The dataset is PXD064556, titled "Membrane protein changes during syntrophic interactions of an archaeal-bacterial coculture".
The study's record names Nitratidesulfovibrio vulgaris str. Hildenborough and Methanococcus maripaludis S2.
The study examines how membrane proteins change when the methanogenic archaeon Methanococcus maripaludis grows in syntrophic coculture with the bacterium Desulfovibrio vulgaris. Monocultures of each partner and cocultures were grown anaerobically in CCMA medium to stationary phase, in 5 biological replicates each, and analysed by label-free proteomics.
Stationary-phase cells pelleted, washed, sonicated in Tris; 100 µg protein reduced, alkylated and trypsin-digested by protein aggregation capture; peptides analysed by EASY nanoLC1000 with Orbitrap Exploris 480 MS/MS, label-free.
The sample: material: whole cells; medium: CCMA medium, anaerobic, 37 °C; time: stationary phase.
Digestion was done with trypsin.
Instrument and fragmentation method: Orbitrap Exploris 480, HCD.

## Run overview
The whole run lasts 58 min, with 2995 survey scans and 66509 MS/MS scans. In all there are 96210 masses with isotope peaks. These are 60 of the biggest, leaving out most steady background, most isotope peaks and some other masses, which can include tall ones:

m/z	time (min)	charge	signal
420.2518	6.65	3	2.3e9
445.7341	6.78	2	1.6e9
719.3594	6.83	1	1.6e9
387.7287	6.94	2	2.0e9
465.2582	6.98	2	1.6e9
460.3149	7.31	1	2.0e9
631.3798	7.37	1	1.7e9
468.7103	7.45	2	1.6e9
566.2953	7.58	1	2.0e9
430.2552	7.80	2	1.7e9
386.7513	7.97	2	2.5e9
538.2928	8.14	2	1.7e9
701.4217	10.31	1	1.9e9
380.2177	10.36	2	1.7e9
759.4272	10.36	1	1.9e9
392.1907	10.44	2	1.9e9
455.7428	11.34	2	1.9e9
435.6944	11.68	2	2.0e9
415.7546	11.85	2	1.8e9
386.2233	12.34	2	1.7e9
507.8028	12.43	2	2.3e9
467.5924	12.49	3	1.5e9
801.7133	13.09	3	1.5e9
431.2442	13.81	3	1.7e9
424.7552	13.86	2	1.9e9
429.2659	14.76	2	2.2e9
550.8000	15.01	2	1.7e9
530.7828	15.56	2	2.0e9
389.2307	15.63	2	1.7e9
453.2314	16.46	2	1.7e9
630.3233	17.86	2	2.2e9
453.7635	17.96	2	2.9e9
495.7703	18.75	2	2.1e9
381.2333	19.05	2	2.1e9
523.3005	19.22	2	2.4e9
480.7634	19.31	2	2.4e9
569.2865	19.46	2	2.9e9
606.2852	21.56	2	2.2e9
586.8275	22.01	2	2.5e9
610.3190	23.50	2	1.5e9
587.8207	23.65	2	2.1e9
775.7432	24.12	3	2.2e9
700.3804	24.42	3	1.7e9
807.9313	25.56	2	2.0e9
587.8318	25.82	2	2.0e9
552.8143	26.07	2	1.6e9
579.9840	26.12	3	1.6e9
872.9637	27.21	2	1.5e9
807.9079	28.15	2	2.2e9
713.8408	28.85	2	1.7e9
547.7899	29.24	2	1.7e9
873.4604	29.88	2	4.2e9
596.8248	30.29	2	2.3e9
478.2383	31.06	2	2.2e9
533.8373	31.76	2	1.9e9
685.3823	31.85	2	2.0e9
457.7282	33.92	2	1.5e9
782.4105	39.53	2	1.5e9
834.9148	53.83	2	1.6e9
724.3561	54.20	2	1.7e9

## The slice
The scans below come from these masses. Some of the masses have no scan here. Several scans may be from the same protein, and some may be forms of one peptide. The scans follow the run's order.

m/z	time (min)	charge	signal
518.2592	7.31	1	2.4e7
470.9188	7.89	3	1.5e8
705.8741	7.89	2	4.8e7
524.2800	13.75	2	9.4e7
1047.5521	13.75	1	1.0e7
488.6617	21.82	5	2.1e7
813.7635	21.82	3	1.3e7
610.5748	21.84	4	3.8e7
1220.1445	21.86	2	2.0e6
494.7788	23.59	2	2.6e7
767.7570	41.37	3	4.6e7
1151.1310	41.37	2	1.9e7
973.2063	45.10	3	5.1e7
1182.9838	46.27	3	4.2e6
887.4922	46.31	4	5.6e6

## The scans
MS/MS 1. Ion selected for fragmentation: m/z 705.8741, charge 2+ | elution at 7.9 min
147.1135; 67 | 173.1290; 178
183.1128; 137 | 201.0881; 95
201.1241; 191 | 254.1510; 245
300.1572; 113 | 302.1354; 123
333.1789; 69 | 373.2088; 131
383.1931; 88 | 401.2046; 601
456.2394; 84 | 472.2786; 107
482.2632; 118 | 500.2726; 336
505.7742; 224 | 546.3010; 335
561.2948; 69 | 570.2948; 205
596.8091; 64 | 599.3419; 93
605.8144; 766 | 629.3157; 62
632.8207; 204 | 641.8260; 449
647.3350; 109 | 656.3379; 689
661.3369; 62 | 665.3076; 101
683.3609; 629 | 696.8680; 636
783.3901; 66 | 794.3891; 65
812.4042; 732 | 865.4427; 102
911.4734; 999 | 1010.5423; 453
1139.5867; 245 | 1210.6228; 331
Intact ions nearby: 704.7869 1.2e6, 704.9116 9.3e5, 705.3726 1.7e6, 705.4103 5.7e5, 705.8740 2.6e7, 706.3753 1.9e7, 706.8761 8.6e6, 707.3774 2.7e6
Peptide matches: {"VTAEVVEHGRGEK": "firm, 99%"}
From: Large ribosomal subunit protein bL21 (rplU, Q72DK2, Nitratidesulfovibrio vulgaris)
Annotated peaks: 147.1135: y1, 333.1789: y3, 546.3010: y5, 683.3609: y6, 812.4042: y7, 911.4734: y8, 456.2394: y8++, 1010.5423: y9, 505.7742: y9++, 1139.5867: y10, 570.2948: y10++, 1210.6228: y11, 605.8144: y11++, 656.3379: y12++, 201.1241: b2, 401.2046: b4, 500.2726: b5, 599.3419: b6, 865.4427: b8, 632.8207: b12++, 794.3891: y7-H2O, 561.2948: y10-H2O++, 596.8091: y11-H2O++, 647.3350: y12-H2O++, 183.1128: b2-H2O, 254.1510: b3-H2O, 383.1931: b4-H2O, 482.2632: b5-H2O, 173.1290: a2, 373.2088: a4, 472.2786: a5, 696.8680: precursor-H2O++, 201.0881: int(AE), 300.1572: int(AEV), 302.1354: int(TAE)

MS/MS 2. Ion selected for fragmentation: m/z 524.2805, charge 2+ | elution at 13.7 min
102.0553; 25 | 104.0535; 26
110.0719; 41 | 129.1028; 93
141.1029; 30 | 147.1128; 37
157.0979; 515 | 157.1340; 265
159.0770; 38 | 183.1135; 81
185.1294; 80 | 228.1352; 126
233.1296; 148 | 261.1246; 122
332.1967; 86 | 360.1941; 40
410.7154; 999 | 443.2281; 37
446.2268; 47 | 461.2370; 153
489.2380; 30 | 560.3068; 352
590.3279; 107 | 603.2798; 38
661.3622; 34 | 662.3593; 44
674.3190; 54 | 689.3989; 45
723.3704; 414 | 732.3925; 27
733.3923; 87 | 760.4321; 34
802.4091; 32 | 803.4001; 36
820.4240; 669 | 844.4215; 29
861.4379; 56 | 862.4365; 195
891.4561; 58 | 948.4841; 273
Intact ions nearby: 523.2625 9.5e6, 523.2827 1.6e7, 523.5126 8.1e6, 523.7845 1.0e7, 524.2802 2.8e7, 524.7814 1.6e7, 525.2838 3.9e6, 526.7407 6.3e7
Peptide matches: {"VGAPYVENAK": "firm, 99%"}
From: Large ribosomal subunit protein bL21 (rplU, Q72DK2, Nitratidesulfovibrio vulgaris)
Annotated peaks: 147.1128: y1, 332.1967: y3, 461.2370: y4, 560.3068: y5, 723.3704: y6, 820.4240: y7, 410.7154: y7++, 891.4561: y8, 948.4841: y9, 157.0979: b2, 228.1352: b3, 443.2281: y4-H2O, 802.4091: y7-H2O, 803.4001: y7-NH3, 129.1028: a2, 233.1296: int(PY-CO), 261.1246: int(PY), 360.1941: int(PYV), 489.2380: int(PYVE), 603.2798: int(PYVEN), 674.3190: int(PYVENA), 102.0553: imm. E

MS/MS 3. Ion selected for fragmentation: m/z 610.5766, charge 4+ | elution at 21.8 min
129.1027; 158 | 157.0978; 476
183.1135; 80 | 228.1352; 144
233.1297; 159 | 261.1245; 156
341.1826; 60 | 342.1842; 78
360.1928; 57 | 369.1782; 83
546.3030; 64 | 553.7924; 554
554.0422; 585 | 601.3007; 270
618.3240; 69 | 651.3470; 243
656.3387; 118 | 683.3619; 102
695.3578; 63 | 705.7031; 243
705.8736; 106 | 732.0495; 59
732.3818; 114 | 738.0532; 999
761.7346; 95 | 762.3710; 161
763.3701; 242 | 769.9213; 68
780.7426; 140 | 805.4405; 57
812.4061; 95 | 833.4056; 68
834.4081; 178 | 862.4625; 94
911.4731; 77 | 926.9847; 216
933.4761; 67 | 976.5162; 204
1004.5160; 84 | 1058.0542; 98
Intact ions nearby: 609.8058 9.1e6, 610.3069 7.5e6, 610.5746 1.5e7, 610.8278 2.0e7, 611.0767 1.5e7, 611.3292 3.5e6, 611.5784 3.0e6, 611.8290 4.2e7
Relative to scan 1, this peptide measures about 1028.54 Da heavier. Recurring here: scan 1's y5, y6, y7, y8 and y12++.
Peptide matches: {"VGAPYVENAKVTAEVVEHGRGEK": "firm, 99%"}
From: Large ribosomal subunit protein bL21 (rplU, Q72DK2, Nitratidesulfovibrio vulgaris)
Annotated peaks: 546.3030: y5, 683.3619: y6, 342.1842: y6++, 812.4061: y7, 911.4731: y8, 656.3387: y12++, 705.8736: y13++, 769.9213: y14++, 805.4405: y15++, 862.4625: y16++, 926.9847: y17++, 618.3240: y17+++, 976.5162: y18++, 651.3470: y18+++, 1058.0542: y19++, 705.7031: y19+++, 738.0532: y20+++, 553.7924: y20++++, 761.7346: y21+++, 780.7426: y22+++, 157.0978: b2, 228.1352: b3, 129.1027: a2, 233.1297: int(PY-CO), 261.1245: int(PY), 360.1928: int(PYV), 554.0422: y20++++ 13C

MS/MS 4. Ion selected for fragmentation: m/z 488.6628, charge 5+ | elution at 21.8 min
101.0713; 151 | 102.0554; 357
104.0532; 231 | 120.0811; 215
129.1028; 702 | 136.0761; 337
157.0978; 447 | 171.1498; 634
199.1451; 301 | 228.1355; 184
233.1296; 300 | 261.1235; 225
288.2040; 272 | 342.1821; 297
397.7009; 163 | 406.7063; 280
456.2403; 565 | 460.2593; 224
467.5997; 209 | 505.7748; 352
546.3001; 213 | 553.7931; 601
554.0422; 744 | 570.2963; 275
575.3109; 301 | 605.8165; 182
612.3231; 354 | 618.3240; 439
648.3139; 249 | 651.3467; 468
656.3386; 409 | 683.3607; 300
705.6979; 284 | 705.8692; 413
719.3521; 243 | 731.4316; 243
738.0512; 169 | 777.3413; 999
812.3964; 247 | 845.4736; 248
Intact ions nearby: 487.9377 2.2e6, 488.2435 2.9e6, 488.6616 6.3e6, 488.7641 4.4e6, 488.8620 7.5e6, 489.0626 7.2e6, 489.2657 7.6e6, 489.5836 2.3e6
Same neutral mass as scan 3, at another charge and at about the same time. Recurring here: that scan's y6++, y7, y12++, y13++, y17+++, y18+++, y19+++ and y20+++.
Peptide matches: {"VGAPYVENAKVTAEVVEHGRGEK": "firm, 99%"}
From: Large ribosomal subunit protein bL21 (rplU, Q72DK2, Nitratidesulfovibrio vulgaris)
Annotated peaks: 546.3001: y5, 683.3607: y6, 342.1821: y6++, 812.3964: y7, 406.7063: y7++, 456.2403: y8++, 505.7748: y9++, 570.2963: y10++, 605.8165: y11++, 656.3386: y12++, 705.8692: y13++, 575.3109: y16+++, 618.3240: y17+++, 651.3467: y18+++, 705.6979: y19+++, 738.0512: y20+++, 157.0978: b2, 228.1355: b3, 397.7009: y7-H2O++, 129.1028: a2, 171.1498: int(VV-CO), 199.1451: int(VV), 233.1296: int(PY-CO), 261.1235: int(PY), 102.0554: imm. E, 136.0761: imm. Y

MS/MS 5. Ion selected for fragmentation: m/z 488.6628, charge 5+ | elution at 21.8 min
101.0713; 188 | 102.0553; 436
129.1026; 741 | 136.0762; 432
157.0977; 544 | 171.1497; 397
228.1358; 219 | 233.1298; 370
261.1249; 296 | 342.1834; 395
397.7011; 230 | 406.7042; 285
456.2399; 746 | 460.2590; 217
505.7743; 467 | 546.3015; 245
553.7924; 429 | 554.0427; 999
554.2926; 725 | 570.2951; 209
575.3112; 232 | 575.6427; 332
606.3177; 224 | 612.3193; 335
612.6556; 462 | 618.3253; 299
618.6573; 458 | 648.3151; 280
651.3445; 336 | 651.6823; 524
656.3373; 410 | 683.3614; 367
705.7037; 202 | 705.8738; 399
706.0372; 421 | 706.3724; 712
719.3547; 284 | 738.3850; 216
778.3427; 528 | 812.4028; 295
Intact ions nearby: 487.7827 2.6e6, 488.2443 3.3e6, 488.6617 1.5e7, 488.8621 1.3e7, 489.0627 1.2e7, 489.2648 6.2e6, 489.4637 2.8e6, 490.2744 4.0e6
The same precursor as scan 4 and at about the same time. The peaks in common include that scan's y9++, y10++, y12++, y13++, y16+++, y17+++, y18+++ and y19+++.
Peptide matches: {"VGAPYVENAKVTAEVVEHGRGEK": "firm, 99%"}
From: Large ribosomal subunit protein bL21 (rplU, Q72DK2, Nitratidesulfovibrio vulgaris)
Annotated peaks: 546.3015: y5, 683.3614: y6, 342.1834: y6++, 812.4028: y7, 406.7042: y7++, 456.2399: y8++, 505.7743: y9++, 570.2951: y10++, 656.3373: y12++, 705.8738: y13++, 575.3112: y16+++, 618.3253: y17+++, 651.3445: y18+++, 705.7037: y19+++, 157.0977: b2, 228.1358: b3, 397.7011: y7-H2O++, 706.3724: b14-H2O++, 129.1026: a2, 233.1298: int(PY-CO), 261.1249: int(PY), 102.0553: imm. E, 136.0762: imm. Y, 575.6427: y16+++ 13C, 618.6573: y17+++ 13C, 651.6823: y18+++ 13C, 706.0372: y19+++ 13C

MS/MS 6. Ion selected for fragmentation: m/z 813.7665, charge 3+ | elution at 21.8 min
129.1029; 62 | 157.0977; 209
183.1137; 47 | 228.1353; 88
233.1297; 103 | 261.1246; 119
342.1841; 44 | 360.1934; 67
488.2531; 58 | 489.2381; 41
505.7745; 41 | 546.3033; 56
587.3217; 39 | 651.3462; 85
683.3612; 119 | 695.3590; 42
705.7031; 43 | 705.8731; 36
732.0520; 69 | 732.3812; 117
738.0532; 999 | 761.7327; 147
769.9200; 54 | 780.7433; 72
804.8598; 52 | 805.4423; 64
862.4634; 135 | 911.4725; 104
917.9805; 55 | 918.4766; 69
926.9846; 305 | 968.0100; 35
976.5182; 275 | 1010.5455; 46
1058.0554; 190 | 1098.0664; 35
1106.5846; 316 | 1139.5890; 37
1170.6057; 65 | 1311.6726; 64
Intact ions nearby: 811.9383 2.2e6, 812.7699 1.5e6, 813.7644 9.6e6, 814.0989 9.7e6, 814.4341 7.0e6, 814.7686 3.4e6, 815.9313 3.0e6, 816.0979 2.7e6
The same neutral mass as scan 4, in a different charge state and at about the same time. Recurring here: scan 4's b2, b3, y5, y6, y6++, y9++, y13++ and y20+++.
Peptide matches: {"VGAPYVENAKVTAEVVEHGRGEK": "firm, 99%"}
From: Large ribosomal subunit protein bL21 (rplU, Q72DK2, Nitratidesulfovibrio vulgaris)
Annotated peaks: 546.3033: y5, 683.3612: y6, 342.1841: y6++, 911.4725: y8, 1010.5455: y9, 505.7745: y9++, 1139.5890: y10, 1311.6726: y12, 705.8731: y13++, 769.9200: y14++, 805.4423: y15++, 862.4634: y16++, 926.9846: y17++, 976.5182: y18++, 1058.0554: y19++, 1106.5846: y20++, 738.0532: y20+++, 761.7327: y21+++, 1170.6057: y22++, 780.7433: y22+++, 157.0977: b2, 228.1353: b3, 488.2531: b5, 587.3217: b6, 917.9805: y17-H2O++, 918.4766: y17-NH3++, 968.0100: y18-NH3++, 1098.0664: y20-NH3++, 129.1029: a2, 233.1297: int(PY-CO), 261.1246: int(PY), 360.1934: int(PYV), 489.2381: int(PYVE)

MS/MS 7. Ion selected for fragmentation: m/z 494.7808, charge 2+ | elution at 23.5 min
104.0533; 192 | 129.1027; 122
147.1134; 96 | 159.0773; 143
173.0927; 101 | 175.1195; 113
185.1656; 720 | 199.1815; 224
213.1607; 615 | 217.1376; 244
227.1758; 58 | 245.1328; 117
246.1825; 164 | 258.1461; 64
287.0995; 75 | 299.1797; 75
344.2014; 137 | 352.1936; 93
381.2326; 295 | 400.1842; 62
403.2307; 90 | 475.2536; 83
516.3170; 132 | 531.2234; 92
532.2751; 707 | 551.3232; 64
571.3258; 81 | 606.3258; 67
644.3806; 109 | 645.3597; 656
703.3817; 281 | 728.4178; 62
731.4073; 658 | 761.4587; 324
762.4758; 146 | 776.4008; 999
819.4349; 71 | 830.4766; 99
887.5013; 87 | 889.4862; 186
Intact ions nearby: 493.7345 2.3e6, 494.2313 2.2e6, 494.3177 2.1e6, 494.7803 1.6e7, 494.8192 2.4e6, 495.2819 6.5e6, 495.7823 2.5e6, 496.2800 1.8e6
Peptide matches: {"VLMLGGGDVK": "firm, 99%"}
From: Large ribosomal subunit protein bL21 (rplU, Q72DK2, Nitratidesulfovibrio vulgaris)
Annotated peaks: 147.1134: y1, 246.1825: y2, 475.2536: y5, 532.2751: y6, 645.3597: y7, 776.4008: y8, 889.4862: y9, 213.1607: b2, 344.2014: b3, 571.3258: b6, 129.1027: y1-H2O, 185.1656: a2, 217.1376: int(LM-CO), 245.1328: int(LM), 287.0995: int(GGGD), 104.0533: imm. M

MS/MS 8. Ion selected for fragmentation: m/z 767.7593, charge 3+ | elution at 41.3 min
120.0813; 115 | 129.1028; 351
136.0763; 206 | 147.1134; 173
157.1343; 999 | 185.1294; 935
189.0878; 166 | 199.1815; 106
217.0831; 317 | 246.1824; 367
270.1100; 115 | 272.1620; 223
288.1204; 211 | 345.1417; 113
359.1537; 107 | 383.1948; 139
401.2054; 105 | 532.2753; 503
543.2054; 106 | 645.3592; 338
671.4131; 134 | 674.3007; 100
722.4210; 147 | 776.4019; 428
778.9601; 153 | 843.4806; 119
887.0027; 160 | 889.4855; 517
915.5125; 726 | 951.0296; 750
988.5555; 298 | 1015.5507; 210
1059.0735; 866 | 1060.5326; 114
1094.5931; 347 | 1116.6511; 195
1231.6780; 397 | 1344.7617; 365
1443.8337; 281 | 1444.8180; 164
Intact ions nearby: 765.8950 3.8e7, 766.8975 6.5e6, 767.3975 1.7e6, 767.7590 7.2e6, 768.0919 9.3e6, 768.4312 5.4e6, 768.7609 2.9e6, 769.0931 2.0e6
Relative to scan 7, this peptide measures about 1312.71 Da heavier. Shared peaks include that scan's y1, y2, y6, y7, y8 and y9.
Peptide matches: {"LASEAGSEIVIDKVLMLGGGDVK": "firm, 99%"}
From: Large ribosomal subunit protein bL21 (rplU, Q72DK2, Nitratidesulfovibrio vulgaris)
Annotated peaks: 147.1134: y1, 246.1824: y2, 532.2753: y6, 645.3592: y7, 776.4019: y8, 889.4855: y9, 988.5555: y10, 1116.6511: y11, 1231.6780: y12, 1344.7617: y13, 1443.8337: y14, 722.4210: y14++, 778.9601: y15++, 843.4806: y16++, 887.0027: y17++, 915.5125: y18++, 951.0296: y19++, 1015.5507: y20++, 1059.0735: y21++, 1094.5931: y22++, 185.1294: b2, 272.1620: b3, 401.2054: b4, 129.1028: y1-H2O, 383.1948: b4-H2O, 157.1343: a2, 189.0878: int(SE-CO), 217.0831: int(SE), 270.1100: int(ASE-H2O), 288.1204: int(ASE), 345.1417: int(SEAG)

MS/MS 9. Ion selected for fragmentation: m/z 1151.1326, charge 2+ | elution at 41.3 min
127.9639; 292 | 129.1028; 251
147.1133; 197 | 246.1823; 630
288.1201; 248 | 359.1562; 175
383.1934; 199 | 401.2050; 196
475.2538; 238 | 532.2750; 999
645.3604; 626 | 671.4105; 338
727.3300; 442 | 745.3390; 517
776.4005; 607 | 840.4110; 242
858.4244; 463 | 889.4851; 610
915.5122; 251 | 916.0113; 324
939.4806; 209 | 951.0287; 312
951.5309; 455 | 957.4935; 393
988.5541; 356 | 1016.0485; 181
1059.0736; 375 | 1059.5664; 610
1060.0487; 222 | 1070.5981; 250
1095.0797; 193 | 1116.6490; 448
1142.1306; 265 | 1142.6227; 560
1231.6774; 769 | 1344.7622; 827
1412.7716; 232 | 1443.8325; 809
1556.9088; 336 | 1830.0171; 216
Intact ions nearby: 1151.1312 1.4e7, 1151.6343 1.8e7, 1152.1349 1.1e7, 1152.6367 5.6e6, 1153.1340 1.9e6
Same neutral mass as scan 8, in a different charge state and at about the same time. Recurring here: that scan's y10, y11, y12, y13, y14, y18++, y19++ and y21++.
Peptide matches: {"LASEAGSEIVIDKVLMLGGGDVK": "firm, 99%"}
From: Large ribosomal subunit protein bL21 (rplU, Q72DK2, Nitratidesulfovibrio vulgaris)
Annotated peaks: 147.1133: y1, 246.1823: y2, 475.2538: y5, 532.2750: y6, 645.3604: y7, 776.4005: y8, 889.4851: y9, 988.5541: y10, 1116.6490: y11, 1231.6774: y12, 1344.7622: y13, 1443.8325: y14, 1556.9088: y15, 1830.0171: y18, 915.5122: y18++, 951.0287: y19++, 1059.0736: y21++, 401.2050: b4, 745.3390: b8, 858.4244: b9, 957.4935: b10, 1412.7716: b14, 129.1028: y1-H2O, 383.1934: b4-H2O, 727.3300: b8-H2O, 840.4110: b9-H2O, 939.4806: b10-H2O, 1142.1306: precursor-H2O++, 1142.6227: precursor-NH3++, 288.1201: int(ASE), 359.1562: int(ASEA), 916.0113: y18++ 13C, 951.5309: y19++ 13C, 1059.5664: y21++ 13C

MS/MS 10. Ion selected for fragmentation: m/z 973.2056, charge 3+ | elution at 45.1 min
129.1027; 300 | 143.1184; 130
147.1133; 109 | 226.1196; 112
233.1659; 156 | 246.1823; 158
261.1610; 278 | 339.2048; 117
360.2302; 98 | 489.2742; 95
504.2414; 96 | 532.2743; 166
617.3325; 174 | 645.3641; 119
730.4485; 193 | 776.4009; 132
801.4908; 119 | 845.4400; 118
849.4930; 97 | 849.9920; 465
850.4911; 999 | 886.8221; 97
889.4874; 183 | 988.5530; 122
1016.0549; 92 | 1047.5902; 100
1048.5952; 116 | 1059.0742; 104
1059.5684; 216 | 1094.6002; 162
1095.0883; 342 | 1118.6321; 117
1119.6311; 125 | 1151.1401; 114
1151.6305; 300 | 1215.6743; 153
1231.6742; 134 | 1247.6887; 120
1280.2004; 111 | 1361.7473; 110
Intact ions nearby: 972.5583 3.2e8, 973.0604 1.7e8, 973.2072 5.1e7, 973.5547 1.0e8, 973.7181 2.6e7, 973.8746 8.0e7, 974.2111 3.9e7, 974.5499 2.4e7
Against scan 8, this peptide measures about 616.34 Da heavier. The peaks in common include that scan's y2, y6, y7, y8, y9, y10, y12 and y21++.
Peptide matches: {"IFVEKLASEAGSEIVIDKVLMLGGGDVK": "firm, 99%"}
From: Large ribosomal subunit protein bL21 (rplU, Q72DK2, Nitratidesulfovibrio vulgaris)
Annotated peaks: 147.1133: y1, 246.1823: y2, 532.2743: y6, 645.3641: y7, 776.4009: y8, 889.4874: y9, 988.5530: y10, 1231.6742: y12, 1059.0742: y21++, 1151.1401: y23++, 261.1610: b2, 360.2302: b3, 489.2742: b4, 730.4485: b6, 801.4908: b7, 129.1027: y1-H2O, 233.1659: a2, 1059.5684: y21++ 13C

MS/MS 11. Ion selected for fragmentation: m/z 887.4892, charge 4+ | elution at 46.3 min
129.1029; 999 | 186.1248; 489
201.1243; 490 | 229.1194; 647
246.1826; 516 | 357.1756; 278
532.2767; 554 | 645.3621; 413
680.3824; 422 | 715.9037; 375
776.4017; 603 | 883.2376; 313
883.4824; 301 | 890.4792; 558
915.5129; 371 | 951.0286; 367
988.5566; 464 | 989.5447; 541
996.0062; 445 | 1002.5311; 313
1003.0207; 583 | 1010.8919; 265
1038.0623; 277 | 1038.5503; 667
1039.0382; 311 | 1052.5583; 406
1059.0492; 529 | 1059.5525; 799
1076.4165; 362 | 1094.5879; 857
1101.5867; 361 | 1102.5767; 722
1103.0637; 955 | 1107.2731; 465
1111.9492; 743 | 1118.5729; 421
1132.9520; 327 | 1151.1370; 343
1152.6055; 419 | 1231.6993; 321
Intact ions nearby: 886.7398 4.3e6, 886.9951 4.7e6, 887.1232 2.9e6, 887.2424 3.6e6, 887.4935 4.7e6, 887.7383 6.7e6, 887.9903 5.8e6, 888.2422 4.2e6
Against scan 10, this peptide measures about 629.33 Da heavier. Recurring here: scan 10's y2, y6, y7, y8, y10 and y23++. Shifted by that mass: scan 10's b2 to 890.4792 (b8 here), b3 to 989.5447 (b9 here).
Peptide matches: {"VEEGSKIFVEKLASEAGSEIVIDKVLMLGGGDVK": "good, 90%"}
From: Large ribosomal subunit protein bL21 (rplU, Q72DK2, Nitratidesulfovibrio vulgaris)
Annotated peaks: 246.1826: y2, 532.2767: y6, 645.3621: y7, 776.4017: y8, 988.5566: y10, 915.5129: y18++, 951.0286: y19++, 1094.5879: y22++, 1151.1370: y23++, 229.1194: b2, 890.4792: b8, 989.5447: b9, 1118.5729: b10, 680.3824: b12++, 715.9037: b13++, 996.0062: b19++, 1052.5583: b20++, 129.1029: y1-H2O, 201.1243: a2, 883.2376: precursor-NH3++++, 883.4824: precursor-NH3++++ 13C

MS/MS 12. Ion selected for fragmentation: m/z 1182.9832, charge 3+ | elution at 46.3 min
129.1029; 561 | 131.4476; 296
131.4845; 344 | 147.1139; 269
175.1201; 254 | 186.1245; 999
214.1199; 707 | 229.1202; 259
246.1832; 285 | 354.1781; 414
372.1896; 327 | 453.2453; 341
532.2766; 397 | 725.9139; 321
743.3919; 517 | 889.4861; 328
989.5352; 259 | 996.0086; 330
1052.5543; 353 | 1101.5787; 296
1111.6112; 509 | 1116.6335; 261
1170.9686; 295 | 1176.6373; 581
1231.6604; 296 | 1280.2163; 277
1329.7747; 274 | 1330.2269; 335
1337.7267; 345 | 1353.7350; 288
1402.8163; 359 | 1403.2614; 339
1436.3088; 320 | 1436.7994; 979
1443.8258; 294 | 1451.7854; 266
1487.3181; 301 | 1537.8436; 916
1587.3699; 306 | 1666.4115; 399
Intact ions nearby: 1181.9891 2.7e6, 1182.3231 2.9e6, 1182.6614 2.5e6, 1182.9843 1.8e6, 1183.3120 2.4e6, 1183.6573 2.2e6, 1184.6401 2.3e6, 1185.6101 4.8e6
The same neutral mass as scan 11, at another charge and at about the same time. The peaks in common include scan 11's b2, b9, b19++, b20++, y2 and y6.
Peptide matches: {"VEEGSKIFVEKLASEAGSEIVIDKVLMLGGGDVK": "good, 90%"}
From: Large ribosomal subunit protein bL21 (rplU, Q72DK2, Nitratidesulfovibrio vulgaris)
Annotated peaks: 147.1139: y1, 246.1832: y2, 532.2766: y6, 889.4861: y9, 1116.6335: y11, 1231.6604: y12, 1443.8258: y14, 229.1202: b2, 743.3919: b7, 989.5352: b9, 996.0086: b19++, 1052.5543: b20++, 1451.7854: b27++, 129.1029: y1-H2O

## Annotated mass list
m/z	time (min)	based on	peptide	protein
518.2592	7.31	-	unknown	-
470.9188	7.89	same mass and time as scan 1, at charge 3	VTAEVVEHGRGEK	rplU
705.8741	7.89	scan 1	VTAEVVEHGRGEK	rplU
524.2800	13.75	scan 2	VGAPYVENAK	rplU
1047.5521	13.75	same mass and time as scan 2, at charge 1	VGAPYVENAK	rplU
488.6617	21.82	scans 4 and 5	VGAPYVENAKVTAEVVEHGRGEK	rplU
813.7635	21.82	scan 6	VGAPYVENAKVTAEVVEHGRGEK	rplU
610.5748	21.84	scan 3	VGAPYVENAKVTAEVVEHGRGEK	rplU
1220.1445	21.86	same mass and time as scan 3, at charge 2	VGAPYVENAKVTAEVVEHGRGEK	rplU
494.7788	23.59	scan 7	VLMLGGGDVK	rplU
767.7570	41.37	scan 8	LASEAGSEIVIDKVLMLGGGDVK	rplU
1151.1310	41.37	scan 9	LASEAGSEIVIDKVLMLGGGDVK	rplU
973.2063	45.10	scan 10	IFVEKLASEAGSEIVIDKVLMLGGGDVK	rplU
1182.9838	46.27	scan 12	VEEGSKIFVEKLASEAGSEIVIDKVLMLGGGDVK	rplU
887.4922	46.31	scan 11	VEEGSKIFVEKLASEAGSEIVIDKVLMLGGGDVK	rplU

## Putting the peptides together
- Scans 1, 2, 3, 4, 5, 6, 7, 8, 9, 10, 11 and 12: 7 peptides of Large ribosomal subunit protein bL21 (rplU, Q72DK2, Nitratidesulfovibrio vulgaris). These scans cover residues 14-70 of its 102 residues.